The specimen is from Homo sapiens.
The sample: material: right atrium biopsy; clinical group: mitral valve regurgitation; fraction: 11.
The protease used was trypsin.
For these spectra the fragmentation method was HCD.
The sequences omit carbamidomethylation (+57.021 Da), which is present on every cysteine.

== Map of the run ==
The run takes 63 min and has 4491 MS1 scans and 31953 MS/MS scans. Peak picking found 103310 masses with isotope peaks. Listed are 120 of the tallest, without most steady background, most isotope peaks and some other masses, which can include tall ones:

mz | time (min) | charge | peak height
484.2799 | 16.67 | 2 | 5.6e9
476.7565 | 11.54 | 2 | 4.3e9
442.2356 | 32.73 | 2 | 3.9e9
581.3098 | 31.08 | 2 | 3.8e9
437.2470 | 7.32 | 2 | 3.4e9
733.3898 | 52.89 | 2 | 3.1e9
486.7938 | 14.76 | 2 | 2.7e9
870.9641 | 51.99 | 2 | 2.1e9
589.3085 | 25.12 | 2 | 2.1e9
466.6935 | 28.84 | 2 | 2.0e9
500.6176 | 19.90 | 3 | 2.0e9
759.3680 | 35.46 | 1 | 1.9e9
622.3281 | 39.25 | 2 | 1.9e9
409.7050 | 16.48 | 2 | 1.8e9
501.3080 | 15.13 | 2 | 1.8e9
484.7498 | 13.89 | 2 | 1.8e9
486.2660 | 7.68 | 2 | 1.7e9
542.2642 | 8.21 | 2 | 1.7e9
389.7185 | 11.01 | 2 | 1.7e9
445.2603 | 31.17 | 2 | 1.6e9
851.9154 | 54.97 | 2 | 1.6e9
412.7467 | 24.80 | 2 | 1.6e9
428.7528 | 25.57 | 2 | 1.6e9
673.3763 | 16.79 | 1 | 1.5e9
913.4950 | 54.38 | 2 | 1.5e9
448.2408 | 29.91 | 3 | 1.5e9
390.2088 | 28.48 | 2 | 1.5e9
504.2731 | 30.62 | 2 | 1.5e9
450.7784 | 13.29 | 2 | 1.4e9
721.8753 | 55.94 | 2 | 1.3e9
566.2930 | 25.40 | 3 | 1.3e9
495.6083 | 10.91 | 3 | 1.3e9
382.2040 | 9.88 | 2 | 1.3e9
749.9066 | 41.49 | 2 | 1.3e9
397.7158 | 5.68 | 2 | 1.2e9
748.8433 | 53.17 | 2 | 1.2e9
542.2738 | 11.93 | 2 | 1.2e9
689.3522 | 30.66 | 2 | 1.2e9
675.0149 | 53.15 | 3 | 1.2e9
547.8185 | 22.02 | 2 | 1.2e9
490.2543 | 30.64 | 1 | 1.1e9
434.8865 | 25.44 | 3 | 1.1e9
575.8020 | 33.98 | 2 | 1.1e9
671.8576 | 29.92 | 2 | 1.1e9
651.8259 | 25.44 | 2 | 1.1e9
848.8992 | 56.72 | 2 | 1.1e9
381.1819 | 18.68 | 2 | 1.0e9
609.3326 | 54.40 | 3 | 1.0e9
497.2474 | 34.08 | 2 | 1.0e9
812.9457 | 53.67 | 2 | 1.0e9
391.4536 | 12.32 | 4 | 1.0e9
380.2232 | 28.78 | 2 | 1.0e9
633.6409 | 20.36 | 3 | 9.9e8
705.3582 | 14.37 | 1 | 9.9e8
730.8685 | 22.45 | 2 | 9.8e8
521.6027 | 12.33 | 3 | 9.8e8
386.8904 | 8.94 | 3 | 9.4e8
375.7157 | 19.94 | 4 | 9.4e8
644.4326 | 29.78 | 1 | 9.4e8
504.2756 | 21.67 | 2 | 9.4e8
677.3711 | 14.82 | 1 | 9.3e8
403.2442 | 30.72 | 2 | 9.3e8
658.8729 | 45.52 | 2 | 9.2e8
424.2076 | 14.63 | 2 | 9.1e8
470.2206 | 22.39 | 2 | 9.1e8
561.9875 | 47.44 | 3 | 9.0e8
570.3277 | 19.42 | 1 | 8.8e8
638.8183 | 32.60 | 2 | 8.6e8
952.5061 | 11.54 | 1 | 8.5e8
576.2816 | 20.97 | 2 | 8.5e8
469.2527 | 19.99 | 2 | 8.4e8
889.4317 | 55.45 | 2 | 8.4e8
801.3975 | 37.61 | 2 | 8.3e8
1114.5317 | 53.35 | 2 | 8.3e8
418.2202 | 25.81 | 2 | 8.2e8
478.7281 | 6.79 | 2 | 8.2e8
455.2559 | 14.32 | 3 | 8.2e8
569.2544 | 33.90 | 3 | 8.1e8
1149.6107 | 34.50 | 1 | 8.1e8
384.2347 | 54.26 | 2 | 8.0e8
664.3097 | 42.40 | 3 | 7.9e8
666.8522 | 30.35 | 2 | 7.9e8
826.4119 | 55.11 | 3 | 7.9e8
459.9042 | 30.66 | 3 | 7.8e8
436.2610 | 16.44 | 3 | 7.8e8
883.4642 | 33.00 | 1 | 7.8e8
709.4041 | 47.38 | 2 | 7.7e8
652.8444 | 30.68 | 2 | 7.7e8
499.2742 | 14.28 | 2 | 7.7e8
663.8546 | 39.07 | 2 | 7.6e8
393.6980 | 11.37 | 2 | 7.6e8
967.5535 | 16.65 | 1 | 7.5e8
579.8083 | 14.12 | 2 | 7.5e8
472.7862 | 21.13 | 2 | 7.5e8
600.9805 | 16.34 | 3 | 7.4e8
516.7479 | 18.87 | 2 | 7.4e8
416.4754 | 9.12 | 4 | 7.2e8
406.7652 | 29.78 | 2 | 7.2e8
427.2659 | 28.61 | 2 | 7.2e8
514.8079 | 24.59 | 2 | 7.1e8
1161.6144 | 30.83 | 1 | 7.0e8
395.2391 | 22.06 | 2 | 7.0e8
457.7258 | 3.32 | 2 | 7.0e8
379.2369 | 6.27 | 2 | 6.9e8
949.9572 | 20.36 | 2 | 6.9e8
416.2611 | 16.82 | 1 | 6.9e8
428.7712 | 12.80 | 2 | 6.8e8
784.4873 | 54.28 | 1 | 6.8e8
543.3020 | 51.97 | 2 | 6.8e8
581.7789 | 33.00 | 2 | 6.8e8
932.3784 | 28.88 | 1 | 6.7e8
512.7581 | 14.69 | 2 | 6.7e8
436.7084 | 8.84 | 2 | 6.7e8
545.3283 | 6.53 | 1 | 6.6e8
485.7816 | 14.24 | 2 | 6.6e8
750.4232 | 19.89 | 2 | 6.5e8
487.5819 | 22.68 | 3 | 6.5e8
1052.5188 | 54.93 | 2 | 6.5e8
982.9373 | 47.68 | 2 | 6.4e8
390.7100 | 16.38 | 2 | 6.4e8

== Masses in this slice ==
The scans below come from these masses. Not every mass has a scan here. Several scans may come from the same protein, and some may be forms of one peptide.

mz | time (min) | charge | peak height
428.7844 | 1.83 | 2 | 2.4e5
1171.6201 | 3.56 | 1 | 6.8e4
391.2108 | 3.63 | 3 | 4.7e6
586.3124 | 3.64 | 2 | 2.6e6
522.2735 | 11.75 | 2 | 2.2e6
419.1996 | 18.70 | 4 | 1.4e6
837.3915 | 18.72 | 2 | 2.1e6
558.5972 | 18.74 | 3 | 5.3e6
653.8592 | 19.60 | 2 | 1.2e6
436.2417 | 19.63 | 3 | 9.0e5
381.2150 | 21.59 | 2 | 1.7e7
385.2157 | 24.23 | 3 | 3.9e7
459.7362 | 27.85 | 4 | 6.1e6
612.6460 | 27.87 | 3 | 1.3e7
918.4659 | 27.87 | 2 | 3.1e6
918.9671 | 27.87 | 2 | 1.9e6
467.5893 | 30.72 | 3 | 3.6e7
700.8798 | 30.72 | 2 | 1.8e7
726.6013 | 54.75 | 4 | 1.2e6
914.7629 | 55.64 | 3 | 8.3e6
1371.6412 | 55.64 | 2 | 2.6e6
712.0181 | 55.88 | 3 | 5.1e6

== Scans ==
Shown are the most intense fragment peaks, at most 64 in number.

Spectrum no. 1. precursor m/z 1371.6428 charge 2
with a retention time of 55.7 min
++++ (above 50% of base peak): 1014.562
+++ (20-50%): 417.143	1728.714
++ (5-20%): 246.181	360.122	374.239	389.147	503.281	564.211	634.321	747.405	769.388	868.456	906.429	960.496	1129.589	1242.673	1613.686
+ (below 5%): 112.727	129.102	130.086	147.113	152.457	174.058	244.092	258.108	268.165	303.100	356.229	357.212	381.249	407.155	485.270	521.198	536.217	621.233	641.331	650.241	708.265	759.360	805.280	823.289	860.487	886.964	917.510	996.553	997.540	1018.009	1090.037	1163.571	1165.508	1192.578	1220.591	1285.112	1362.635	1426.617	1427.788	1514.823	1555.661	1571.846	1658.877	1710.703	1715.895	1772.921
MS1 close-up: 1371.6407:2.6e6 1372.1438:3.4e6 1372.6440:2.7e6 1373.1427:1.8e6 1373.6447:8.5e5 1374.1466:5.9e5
Best match: (+42.01)-MEGGFGSDFGGSGSGKLDPGLIMEQVK
Confidence: very high, 99%
Identified fragments: 129.10 y1-H2O+; 130.09 y1-NH3+; 147.11 y1+; 174.06 b1+; 244.09 internal-EGG; 246.18 y2+; 258.11 internal-EQ; 268.17 internal-PGL; 303.10 b2+; 356.23 y3-H2O+; 357.21 y3-NH3+; 360.12 b3+; 374.24 y3+; 381.25 internal-PGLI; 389.15 a4+; 407.16 internal-FGSD; 417.14 b4+; 485.27 y4-H2O+; 503.28 y4+; 536.22 a5+; 564.21 b5+; 621.23 b6+; 634.32 y5+; 641.33 internal-PGLIME; 708.27 b7+; 747.41 y6+; 805.28 b8-H2O+; 823.29 b8+; 860.49 y7+; 886.96 y18++; 917.51 y8+; 960.50 y19++; 996.55 y9-H2O+; 997.54 y9-NH3+; 1014.56 y9+; 1018.01 y20++; 1090.04 y22++; 1129.59 y10+; 1163.57 y23++; 1220.59 y25++; 1242.67 y11+; 1285.11 y26++; 1362.64 precursor-H2O++; 1427.79 y13+; 1514.82 y14+; 1571.85 y15+; 1613.69 b17+; 1658.88 y16+; 1710.70 b18-H2O+; 1715.90 y17+; 1728.71 b18+; 1772.92 y18+

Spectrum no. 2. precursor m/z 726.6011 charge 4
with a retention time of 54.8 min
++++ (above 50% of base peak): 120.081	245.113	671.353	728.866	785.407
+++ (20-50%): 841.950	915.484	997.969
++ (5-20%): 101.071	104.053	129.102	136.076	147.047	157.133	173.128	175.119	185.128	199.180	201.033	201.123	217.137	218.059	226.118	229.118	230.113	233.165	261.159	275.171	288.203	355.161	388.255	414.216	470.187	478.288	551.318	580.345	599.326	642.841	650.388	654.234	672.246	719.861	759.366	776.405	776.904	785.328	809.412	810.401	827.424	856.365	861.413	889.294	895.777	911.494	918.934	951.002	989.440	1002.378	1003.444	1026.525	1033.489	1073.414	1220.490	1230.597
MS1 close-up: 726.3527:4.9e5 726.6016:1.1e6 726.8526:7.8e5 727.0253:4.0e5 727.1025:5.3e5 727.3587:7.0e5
Best match: GCPQEDSDIAFLIDGSGSIIPHDFRR isolated at M+1
Confidence: very high, 99%
Identified fragments: 101.07 Imm-Q; 120.08 Imm-F; 157.13 internal-IA-CO; 173.13 internal-SI-CO; 175.12 y1+; 185.13 internal-IA; 201.12 internal-SI; 218.06 b2+; 226.12 internal-PQ; 229.12 internal-DI; 233.17 internal-FL-CO; 261.16 internal-FL; 355.16 internal-PQE; 414.22 y6++; 470.19 internal-PQED; 478.29 y3+; 599.33 y10++; 642.84 y11++; 671.35 y12++; 672.25 internal-PQEDSD; 719.86 y13-H2O++; 728.87 y13++; 776.41 y14-H2O++; 776.90 y14-H2O++ isotope; 785.41 y14++; 809.41 y6-H2O+; 810.40 y6-NH3+; 827.42 y6+; 841.95 y15++; 889.29 b8+; 895.78 y24+++; 915.48 y16++; 951.00 y17++; 1002.38 b9+; 1073.41 b10+; 1220.49 b11+; 1230.60 y22++

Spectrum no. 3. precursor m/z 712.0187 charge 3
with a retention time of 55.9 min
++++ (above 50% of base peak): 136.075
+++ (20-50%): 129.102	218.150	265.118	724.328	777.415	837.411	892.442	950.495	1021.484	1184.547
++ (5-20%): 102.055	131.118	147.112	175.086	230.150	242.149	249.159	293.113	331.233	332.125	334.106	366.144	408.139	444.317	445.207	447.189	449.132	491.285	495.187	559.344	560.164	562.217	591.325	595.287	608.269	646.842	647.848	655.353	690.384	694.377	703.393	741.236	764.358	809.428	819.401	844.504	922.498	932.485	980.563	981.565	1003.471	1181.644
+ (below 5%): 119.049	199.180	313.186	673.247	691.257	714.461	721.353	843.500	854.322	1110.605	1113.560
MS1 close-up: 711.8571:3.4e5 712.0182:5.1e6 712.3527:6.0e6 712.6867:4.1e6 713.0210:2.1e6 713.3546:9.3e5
Best match: TKYW(+15.99)ELIYEDSMDLIAK
Confidence: moderate, 75%
Identified fragments: 102.06 Imm-E; 129.10 y1-H2O+; 136.08 Imm-Y; 147.11 y1+; 218.15 y2+; 230.15 b2+; 265.12 internal-YE-CO; 293.11 internal-YE; 331.23 y3+; 332.13 internal-W(+15.99)E; 334.11 internal-DSM; 366.14 internal-YW(+15.99); 408.14 internal-YED; 444.32 y4+; 445.21 internal-W(+15.99)EL; 447.19 internal-SMDL; 449.13 internal-DSMD; 495.19 internal-YW(+15.99)E; 559.34 y5+; 595.29 b4+; 608.27 internal-YW(+15.99)EL; 690.38 y6+; 724.33 b5+; 777.42 y7+; 819.40 b6-H2O+; 837.41 b6+; 892.44 y8+; 922.50 a7+; 932.49 b7-H2O+; 950.50 b7+; 1003.47 y9-H2O+; 1021.48 y9+; 1113.56 b8+; 1184.55 y10+

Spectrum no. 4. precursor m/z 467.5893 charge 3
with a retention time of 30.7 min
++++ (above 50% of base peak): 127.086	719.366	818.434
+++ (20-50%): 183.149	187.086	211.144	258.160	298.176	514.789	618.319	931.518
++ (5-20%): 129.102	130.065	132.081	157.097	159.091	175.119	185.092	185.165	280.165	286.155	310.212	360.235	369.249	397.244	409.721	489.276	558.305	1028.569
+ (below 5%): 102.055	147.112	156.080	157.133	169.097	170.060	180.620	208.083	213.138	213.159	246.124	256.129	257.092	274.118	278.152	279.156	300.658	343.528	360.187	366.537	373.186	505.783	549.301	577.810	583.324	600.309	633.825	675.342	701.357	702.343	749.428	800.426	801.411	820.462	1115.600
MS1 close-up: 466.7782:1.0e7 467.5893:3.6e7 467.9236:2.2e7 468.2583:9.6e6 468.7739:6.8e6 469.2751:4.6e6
Best match: VWSPLVTEEGKR
Confidence: very high, 99%
Identified fragments: 102.06 Imm-E; 157.10 internal-SP-CO; 159.09 Imm-W; 175.12 y1+; 180.62 y3++; 183.15 internal-PL-CO; 185.09 internal-SP; 185.17 internal-LV-CO; 211.14 internal-PL; 213.16 internal-LV; 246.12 internal-WS-CO; 258.16 a2+; 274.12 internal-WS; 280.17 internal-SPL-H2O; 286.16 b2+; 298.18 internal-SPL; 300.66 y5-H2O++; 310.21 internal-PLV; 343.53 y9+++; 360.19 y6++; 360.24 y3+; 373.19 b3+; 397.24 internal-SPLV; 409.72 y7++; 489.28 y4+; 505.78 y9-H2O++; 514.79 y9++; 549.30 y10-H2O++; 558.31 y10++; 583.32 b5+; 600.31 y5-H2O+; 618.32 y5+; 701.36 y6-H2O+; 702.34 y6-NH3+; 719.37 y6+; 800.43 y7-H2O+; 801.41 y7-NH3+; 818.43 y7+; 931.52 y8+; 1028.57 y9+; 1115.60 y10+

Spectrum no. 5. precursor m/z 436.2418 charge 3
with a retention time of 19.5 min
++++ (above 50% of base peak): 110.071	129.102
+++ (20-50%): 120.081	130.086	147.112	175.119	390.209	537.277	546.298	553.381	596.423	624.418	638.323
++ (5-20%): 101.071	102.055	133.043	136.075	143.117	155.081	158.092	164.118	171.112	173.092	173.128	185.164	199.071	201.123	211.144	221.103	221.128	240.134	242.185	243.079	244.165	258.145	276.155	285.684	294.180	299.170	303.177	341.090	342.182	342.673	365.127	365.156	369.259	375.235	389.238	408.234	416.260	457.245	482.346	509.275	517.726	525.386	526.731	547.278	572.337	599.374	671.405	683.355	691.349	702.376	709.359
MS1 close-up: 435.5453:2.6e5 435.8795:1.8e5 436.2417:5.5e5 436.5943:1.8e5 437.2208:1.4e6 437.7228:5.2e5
Best match: LKQEVATFSQR
Confidence: very high, 99%
Identified fragments: 101.07 Imm-Q; 102.06 Imm-E; 120.08 Imm-F; 158.09 y1-NH3+; 175.12 y1+; 242.19 b2+; 303.18 y2+; 390.21 y3+; 537.28 y4+; 638.32 y5+; 691.35 y6-H2O+; 709.36 y6+

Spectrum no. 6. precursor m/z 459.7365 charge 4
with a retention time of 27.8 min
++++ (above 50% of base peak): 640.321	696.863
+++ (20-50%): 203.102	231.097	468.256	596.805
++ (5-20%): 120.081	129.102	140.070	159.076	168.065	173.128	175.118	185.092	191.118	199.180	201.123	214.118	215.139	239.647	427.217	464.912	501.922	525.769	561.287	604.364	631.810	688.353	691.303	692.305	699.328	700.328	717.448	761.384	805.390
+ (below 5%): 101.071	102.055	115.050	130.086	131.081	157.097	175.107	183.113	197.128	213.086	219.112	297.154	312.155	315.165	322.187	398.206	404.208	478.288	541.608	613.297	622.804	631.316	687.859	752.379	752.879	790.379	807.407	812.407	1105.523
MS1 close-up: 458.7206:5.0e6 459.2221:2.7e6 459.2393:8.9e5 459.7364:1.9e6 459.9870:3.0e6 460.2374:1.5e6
Best match: GGVTEISAADKAEEFRR
Confidence: very high, 99%
Identified fragments: 102.06 Imm-E; 115.05 b2+; 120.08 Imm-F; 129.10 internal-GV-CO; 131.08 internal-SA-CO; 157.10 internal-GV; 159.08 internal-SA; 173.13 internal-VT-CO; 175.12 y1+; 183.11 internal-VT-H2O; 201.12 internal-VT; 203.10 internal-TE-CO; 213.09 internal-TE-H2O; 214.12 b3+; 231.10 internal-TE; 239.65 y3++; 297.15 b4-H2O+; 315.17 b4+; 398.21 y10+++; 404.21 y6++; 427.22 y11+++; 464.91 y12+++; 468.26 y7++; 478.29 y3+; 525.77 y8++; 541.61 y14+++; 561.29 y9++; 596.81 y10++; 631.32 y11-H2O++; 631.81 y11-NH3++; 640.32 y11++; 687.86 y12-H2O++; 688.35 y12-NH3++; 696.86 y12++; 752.38 y13-H2O++; 752.88 y13-H2O++ isotope; 761.38 y13++; 790.38 y6-NH3+; 807.41 y6+

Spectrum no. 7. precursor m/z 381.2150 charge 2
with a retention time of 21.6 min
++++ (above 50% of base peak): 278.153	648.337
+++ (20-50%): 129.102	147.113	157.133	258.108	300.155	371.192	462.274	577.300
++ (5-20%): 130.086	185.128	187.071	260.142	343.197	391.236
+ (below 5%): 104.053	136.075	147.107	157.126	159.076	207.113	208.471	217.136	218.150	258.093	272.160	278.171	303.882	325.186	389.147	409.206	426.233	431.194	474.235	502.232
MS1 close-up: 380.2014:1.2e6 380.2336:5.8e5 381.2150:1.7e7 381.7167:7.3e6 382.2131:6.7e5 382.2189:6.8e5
Best match: IAN(+0.98)AIMK
Confidence: very high, 99%
Identified fragments: 104.05 Imm-M; 129.10 y1-H2O+; 130.09 y1-NH3+; 147.11 y1+; 157.13 a2+; 159.08 internal-AN(+0.98)-CO; 185.13 b2+; 187.07 internal-AN(+0.98); 258.11 internal-AN(+0.98)A; 260.14 y2-H2O+; 272.16 a3+; 278.15 y2+; 300.16 b3+; 343.20 a4+; 371.19 b4+; 391.24 y3+; 431.19 internal-N(+0.98)AIM; 462.27 y4+; 577.30 y5+; 648.34 y6+

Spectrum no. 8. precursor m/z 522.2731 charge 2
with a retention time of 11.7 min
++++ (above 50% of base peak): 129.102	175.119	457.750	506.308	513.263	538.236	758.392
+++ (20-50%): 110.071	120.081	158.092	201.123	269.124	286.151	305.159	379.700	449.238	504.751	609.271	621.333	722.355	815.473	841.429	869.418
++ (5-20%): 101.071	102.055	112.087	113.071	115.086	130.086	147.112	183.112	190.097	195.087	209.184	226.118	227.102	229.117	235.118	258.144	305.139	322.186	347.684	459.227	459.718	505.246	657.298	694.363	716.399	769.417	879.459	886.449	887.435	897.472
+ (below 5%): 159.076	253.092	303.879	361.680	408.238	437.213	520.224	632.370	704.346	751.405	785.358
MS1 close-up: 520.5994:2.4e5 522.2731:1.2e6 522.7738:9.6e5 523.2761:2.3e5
Best match: ERHDAIFR
Confidence: very high, 99%
Identified fragments: 102.06 a1+; 110.07 Imm-H; 112.09 Imm-R-NH3; 120.08 Imm-F; 158.09 y1-NH3+; 175.12 y1+; 253.09 internal-HD; 269.12 b2-NH3+; 286.15 b2+; 305.14 b5++; 305.16 y2-NH3+; 322.19 y2+; 361.68 b6++; 379.70 y6++; 437.21 internal-HDAI; 449.24 y7-NH3++; 457.75 y7++; 506.31 y4+; 513.26 precursor-H2O++; 520.22 b4-H2O+; 538.24 b4+; 609.27 b5+; 621.33 y5+; 694.36 a6+; 704.35 b6-H2O+; 722.36 b6+; 758.39 y6+; 841.43 a7+; 869.42 b7+; 897.47 y7-NH3+

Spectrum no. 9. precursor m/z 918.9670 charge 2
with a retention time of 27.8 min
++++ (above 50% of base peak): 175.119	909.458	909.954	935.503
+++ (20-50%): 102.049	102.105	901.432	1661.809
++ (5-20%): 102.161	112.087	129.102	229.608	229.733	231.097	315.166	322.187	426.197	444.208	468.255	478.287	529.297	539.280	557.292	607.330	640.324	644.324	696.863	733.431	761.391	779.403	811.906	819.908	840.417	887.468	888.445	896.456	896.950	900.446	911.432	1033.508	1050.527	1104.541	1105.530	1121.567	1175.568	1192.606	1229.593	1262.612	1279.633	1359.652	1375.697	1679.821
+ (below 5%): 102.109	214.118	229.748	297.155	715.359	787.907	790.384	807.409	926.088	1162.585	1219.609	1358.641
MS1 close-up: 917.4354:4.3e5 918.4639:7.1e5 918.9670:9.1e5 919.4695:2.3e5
Best match: GGVTEISAADKAEEFRR isolated at M+1
Confidence: very high, 99%
Identified fragments: 112.09 Imm-R-NH3; 175.12 y1+; 214.12 b3+; 231.10 internal-TE; 297.16 b4-H2O+; 315.17 b4+; 426.20 b5-H2O+; 444.21 b5+; 478.29 y3+; 529.30 a6+; 539.28 b6-H2O+; 557.29 b6+; 607.33 y4+; 640.32 y11++; 644.32 b7+; 696.86 y12++; 715.36 b8+; 761.39 y13++; 790.38 y6-NH3+; 807.41 y6+; 811.91 y14++; 901.43 b10+; 909.46 precursor-H2O++; 909.95 precursor-NH3++; 935.50 y7+; 1033.51 y8-NH3+; 1050.53 y8+; 1104.54 y9-NH3+; 1121.57 y9+; 1175.57 y10-NH3+; 1192.61 y10+; 1229.59 b13+; 1262.61 y11-NH3+; 1279.63 y11+; 1358.64 b14+; 1359.65 b14+ isotope; 1375.70 y12-NH3+; 1661.81 b16+

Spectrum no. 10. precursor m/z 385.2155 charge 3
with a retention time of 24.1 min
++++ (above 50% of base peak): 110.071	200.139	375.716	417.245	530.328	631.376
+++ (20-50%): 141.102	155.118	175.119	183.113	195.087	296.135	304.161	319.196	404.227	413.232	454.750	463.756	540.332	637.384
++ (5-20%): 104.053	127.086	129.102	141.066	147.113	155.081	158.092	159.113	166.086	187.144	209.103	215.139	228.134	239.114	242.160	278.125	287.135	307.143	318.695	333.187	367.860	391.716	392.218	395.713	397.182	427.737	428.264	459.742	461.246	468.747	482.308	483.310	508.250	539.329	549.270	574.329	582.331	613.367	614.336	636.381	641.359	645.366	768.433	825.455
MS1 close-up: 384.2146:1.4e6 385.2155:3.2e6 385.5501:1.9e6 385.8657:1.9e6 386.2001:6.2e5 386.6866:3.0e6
Best match: NITGHTLLER
Confidence: very high, 99%
Identified fragments: 110.07 Imm-H; 158.09 y1-NH3+; 175.12 y1+; 187.14 internal-IT-CO; 195.09 internal-GH; 200.14 a2+; 215.14 internal-IT; 228.13 b2+; 239.11 internal-HT; 278.13 internal-TGH-H2O; 287.14 y2-NH3+; 296.14 internal-TGH; 304.16 y2+; 375.72 y6-H2O++; 397.18 internal-TGHT; 404.23 y7-H2O++; 413.23 y7++; 417.25 y3+; 454.75 y8-H2O++; 463.76 y8++; 530.33 y4+; 613.37 y5-H2O+; 631.38 y5+; 768.43 y6+; 825.46 y7+

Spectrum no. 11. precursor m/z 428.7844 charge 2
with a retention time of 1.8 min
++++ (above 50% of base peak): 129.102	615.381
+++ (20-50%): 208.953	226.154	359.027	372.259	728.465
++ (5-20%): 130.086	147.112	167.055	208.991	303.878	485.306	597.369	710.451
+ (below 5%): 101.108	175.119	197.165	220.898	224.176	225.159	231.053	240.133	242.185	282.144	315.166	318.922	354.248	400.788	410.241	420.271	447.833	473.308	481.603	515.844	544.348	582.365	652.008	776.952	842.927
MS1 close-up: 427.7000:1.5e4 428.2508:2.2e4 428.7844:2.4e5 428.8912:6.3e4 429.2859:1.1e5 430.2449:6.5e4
Best match: KLAATPKK
Confidence: very high, 99%
Identified fragments: 101.11 a1+; 129.10 y1-H2O+; 130.09 y1-NH3+; 147.11 y1+; 224.18 b2-H2O+; 225.16 b2-NH3+; 226.15 internal-PK; 242.19 b2+; 354.25 y3-H2O+; 372.26 y3+; 420.27 precursor-NH3++; 473.31 y4+; 485.31 b5+; 544.35 y5+; 582.37 b6+; 597.37 y6-H2O+; 615.38 y6+; 710.45 b7+; 728.47 y7+

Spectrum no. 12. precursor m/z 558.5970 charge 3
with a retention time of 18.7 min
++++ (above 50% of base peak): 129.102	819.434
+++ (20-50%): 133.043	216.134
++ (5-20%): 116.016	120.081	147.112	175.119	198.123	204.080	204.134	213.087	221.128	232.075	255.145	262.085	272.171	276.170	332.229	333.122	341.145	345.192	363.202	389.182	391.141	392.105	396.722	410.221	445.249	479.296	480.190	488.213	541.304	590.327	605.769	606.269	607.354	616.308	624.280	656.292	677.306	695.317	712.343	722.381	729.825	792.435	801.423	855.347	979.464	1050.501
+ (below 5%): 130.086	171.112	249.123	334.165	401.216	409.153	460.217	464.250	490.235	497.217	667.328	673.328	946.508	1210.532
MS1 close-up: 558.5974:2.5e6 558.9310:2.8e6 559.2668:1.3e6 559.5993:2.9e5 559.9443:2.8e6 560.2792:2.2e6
Best match: SKFTCACPDQFKGK
Confidence: very high, 99%
Identified fragments: 120.08 Imm-F; 129.10 y1-H2O+; 130.09 y1-NH3+; 133.04 Imm-C(cam); 147.11 y1+; 198.12 b2-H2O+; 204.08 internal-CA-CO; 204.13 y2+; 213.09 internal-PD; 216.13 b2+; 221.13 internal-FT-CO; 232.08 internal-CA; 249.12 internal-FT; 262.09 internal-TC; 276.17 internal-KF; 332.23 y3+; 333.12 internal-TCA; 341.15 internal-PDQ; 345.19 b3-H2O+; 363.20 b3+; 391.14 internal-FTC-H2O; 392.11 internal-CAC; 401.22 y7-H2O++; 409.15 internal-FTC; 410.22 y7++; 464.25 b4+; 479.30 y4+; 480.19 internal-FTCA; 488.21 internal-PDQF; 490.24 y8++; 590.33 y5-NH3+; 605.77 y10++; 606.27 b5-H2O+; 607.35 y5+; 616.31 internal-PDQFK; 624.28 b5+; 656.29 y11++; 673.33 internal-PDQFKG; 677.31 b6-H2O+; 695.32 b6+; 722.38 y6+; 729.83 y12++; 801.42 y7-H2O+; 819.43 y7+; 855.35 b7+; 979.46 y8+; 1050.50 y9+; 1210.53 y10+

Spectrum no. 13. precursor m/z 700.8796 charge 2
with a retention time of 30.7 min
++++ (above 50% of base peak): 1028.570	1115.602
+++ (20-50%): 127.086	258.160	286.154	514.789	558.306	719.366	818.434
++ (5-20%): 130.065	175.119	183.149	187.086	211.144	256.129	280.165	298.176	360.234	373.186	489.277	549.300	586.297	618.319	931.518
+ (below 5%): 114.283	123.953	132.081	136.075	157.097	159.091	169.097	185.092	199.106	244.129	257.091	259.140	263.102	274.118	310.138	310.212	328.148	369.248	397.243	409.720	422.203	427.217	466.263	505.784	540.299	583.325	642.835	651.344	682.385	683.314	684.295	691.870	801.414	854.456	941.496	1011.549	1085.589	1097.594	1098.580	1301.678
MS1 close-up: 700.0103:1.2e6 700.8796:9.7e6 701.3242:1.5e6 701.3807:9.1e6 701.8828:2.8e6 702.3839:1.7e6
Same neutral mass as scan 4, in a different charge state and at about the same time. Shared peaks include scan 4's y6+, y7+, y7++, y8+, y9+, y9++, y10+ and y10++.
Best match: VWSPLVTEEGKR
Confidence: very high, 99%
Identified fragments: 157.10 internal-SP-CO; 159.09 Imm-W; 175.12 y1+; 183.15 internal-PL-CO; 185.09 internal-SP; 211.14 internal-PL; 258.16 a2+; 274.12 internal-WS; 280.17 internal-SPL-H2O; 286.15 b2+; 298.18 internal-SPL; 310.21 internal-PLV; 360.23 y3+; 373.19 b3+; 397.24 internal-SPLV; 409.72 y7++; 466.26 y8++; 489.28 y4+; 505.78 y9-H2O++; 514.79 y9++; 540.30 internal-PLVTE; 549.30 y10-H2O++; 558.31 y10++; 583.33 b5+; 618.32 y5+; 642.84 y11-NH3++; 651.34 y11++; 682.39 b6+; 691.87 precursor-H2O++; 719.37 y6+; 801.41 y7-NH3+; 818.43 y7+; 931.52 y8+; 1011.55 y9-NH3+; 1028.57 y9+; 1097.59 y10-H2O+; 1098.58 y10-NH3+; 1115.60 y10+; 1301.68 y11+

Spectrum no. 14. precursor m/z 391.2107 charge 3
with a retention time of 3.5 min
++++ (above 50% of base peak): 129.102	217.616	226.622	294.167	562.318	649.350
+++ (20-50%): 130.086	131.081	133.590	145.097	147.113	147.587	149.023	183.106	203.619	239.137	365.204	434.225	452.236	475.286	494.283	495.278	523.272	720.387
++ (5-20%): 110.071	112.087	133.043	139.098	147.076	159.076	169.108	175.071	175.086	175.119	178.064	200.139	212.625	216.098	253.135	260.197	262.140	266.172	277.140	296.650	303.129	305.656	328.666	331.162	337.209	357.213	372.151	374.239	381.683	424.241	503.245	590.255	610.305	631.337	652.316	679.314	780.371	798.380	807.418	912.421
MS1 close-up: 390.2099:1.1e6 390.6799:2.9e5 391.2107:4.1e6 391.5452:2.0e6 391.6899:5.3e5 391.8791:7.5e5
Best match: RHASASSTNLK
Confidence: very high, 99%
Identified fragments: 110.07 Imm-H; 112.09 Imm-R-NH3; 129.10 y1-H2O+; 130.09 y1-NH3+; 131.08 internal-AS-CO; 147.08 internal-SS-CO; 147.11 y1+; 147.59 b2++; 159.08 internal-AS; 175.07 internal-SS; 183.11 b3++; 216.10 internal-TN; 217.62 b4-H2O++; 226.62 b4++; 253.14 b5-H2O++; 260.20 y2+; 262.14 b5++; 266.17 a2+; 277.14 b2-NH3+; 294.17 b2+; 296.65 b6-H2O++; 303.13 internal-STN; 305.66 b6++; 337.21 a3+; 357.21 y3-NH3+; 365.20 b3+; 374.24 y3+; 424.24 a4+; 434.23 b4-H2O+; 452.24 b4+; 475.29 y4+; 495.28 a5+; 523.27 b5+; 562.32 y5+; 610.31 b6+; 631.34 y6-H2O+; 649.35 y6+; 720.39 y7+; 780.37 b8-H2O+; 798.38 b8+; 807.42 y8+; 912.42 b9+

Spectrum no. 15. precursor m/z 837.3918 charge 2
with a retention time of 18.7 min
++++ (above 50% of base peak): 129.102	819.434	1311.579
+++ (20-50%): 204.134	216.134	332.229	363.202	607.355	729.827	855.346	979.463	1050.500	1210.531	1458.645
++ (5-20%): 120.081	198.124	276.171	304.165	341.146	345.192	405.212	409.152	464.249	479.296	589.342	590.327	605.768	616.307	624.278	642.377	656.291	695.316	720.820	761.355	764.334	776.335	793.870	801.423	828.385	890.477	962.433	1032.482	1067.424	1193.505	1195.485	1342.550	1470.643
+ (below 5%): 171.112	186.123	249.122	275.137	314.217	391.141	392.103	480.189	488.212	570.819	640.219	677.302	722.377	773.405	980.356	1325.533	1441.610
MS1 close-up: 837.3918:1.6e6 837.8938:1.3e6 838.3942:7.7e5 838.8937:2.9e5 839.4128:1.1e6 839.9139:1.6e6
Same neutral mass as scan 12, at another charge and at about the same time. Recurring here: scan 12's y6+, y7+, y8+, y9+, y10+, y10++, y11++ and y12++.
Best match: SKFTCACPDQFKGK
Confidence: very high, 99%
Identified fragments: 120.08 Imm-F; 129.10 y1-H2O+; 186.12 y2-H2O+; 198.12 b2-H2O+; 204.13 y2+; 216.13 b2+; 249.12 internal-FT; 276.17 internal-KF; 314.22 y3-H2O+; 332.23 y3+; 341.15 internal-PDQ; 345.19 b3-H2O+; 363.20 b3+; 391.14 internal-FTC-H2O; 392.10 internal-CAC; 409.15 internal-FTC; 464.25 b4+; 479.30 y4+; 480.19 internal-FTCA; 488.21 internal-PDQF; 590.33 y5-NH3+; 605.77 y10++; 607.36 y5+; 616.31 internal-PDQFK; 624.28 b5+; 656.29 y11++; 677.30 b6-H2O+; 695.32 b6+; 720.82 y12-H2O++; 722.38 y6+; 729.83 y12++; 764.33 b13++; 793.87 y13++; 801.42 y7-H2O+; 819.43 y7+; 828.39 precursor-H2O++; 855.35 b7+; 962.43 y8-NH3+; 979.46 y8+; 1032.48 y9-H2O+; 1050.50 y9+; 1067.42 b9+; 1193.51 y10-NH3+; 1195.49 b10+; 1210.53 y10+; 1311.58 y11+; 1325.53 b11-NH3+; 1342.55 b11+; 1441.61 y12-NH3+; 1458.65 y12+; 1470.64 b12+

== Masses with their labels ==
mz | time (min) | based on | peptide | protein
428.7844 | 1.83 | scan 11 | KLAATPKK | H1-0
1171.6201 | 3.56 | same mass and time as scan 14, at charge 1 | RHASASSTNLK | CS
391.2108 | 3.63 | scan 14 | RHASASSTNLK | CS
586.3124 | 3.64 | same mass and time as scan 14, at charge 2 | RHASASSTNLK | CS
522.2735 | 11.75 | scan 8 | ERHDAIFR | EIF4G2
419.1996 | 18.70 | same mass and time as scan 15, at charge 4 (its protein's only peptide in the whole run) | SKFTCACPDQFKGK | HABP2 (rests on one peptide)
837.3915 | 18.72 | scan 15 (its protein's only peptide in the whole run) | SKFTCACPDQFKGK | HABP2 (rests on one peptide)
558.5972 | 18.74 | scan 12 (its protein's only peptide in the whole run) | SKFTCACPDQFKGK | HABP2 (rests on one peptide)
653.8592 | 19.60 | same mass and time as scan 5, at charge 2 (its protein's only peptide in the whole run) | LKQEVATFSQR | ICA1L (rests on one peptide)
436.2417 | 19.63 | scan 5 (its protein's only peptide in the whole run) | LKQEVATFSQR | ICA1L (rests on one peptide)
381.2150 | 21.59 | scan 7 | IAN(+0.98)AIMK | FH
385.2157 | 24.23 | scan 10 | NITGHTLLER | ACSF3
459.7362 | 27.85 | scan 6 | GGVTEISAADKAEEFRR | XPNPEP1
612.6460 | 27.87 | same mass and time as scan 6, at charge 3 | GGVTEISAADKAEEFRR | XPNPEP1
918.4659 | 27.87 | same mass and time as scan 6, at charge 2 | GGVTEISAADKAEEFRR | XPNPEP1
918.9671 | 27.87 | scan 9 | GGVTEISAADKAEEFRR isolated at M+1 | XPNPEP1
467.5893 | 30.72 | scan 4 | VWSPLVTEEGKR | PDLIM1
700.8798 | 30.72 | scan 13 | VWSPLVTEEGKR | PDLIM1
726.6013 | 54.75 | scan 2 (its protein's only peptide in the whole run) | GCPQEDSDIAFLIDGSGSIIPHDFRR isolated at M+1 | ITGAM (rests on one peptide)
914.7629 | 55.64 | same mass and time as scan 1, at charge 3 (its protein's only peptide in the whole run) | (+42.01)-MEGGFGSDFGGSGSGKLDPGLIMEQVK | TIMM13 (rests on one peptide)
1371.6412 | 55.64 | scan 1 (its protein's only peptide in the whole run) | (+42.01)-MEGGFGSDFGGSGSGKLDPGLIMEQVK | TIMM13 (rests on one peptide)
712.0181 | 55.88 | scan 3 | TKYW(+15.99)ELIYEDSMDLIAK (uncertain) | CS, if the peptide is right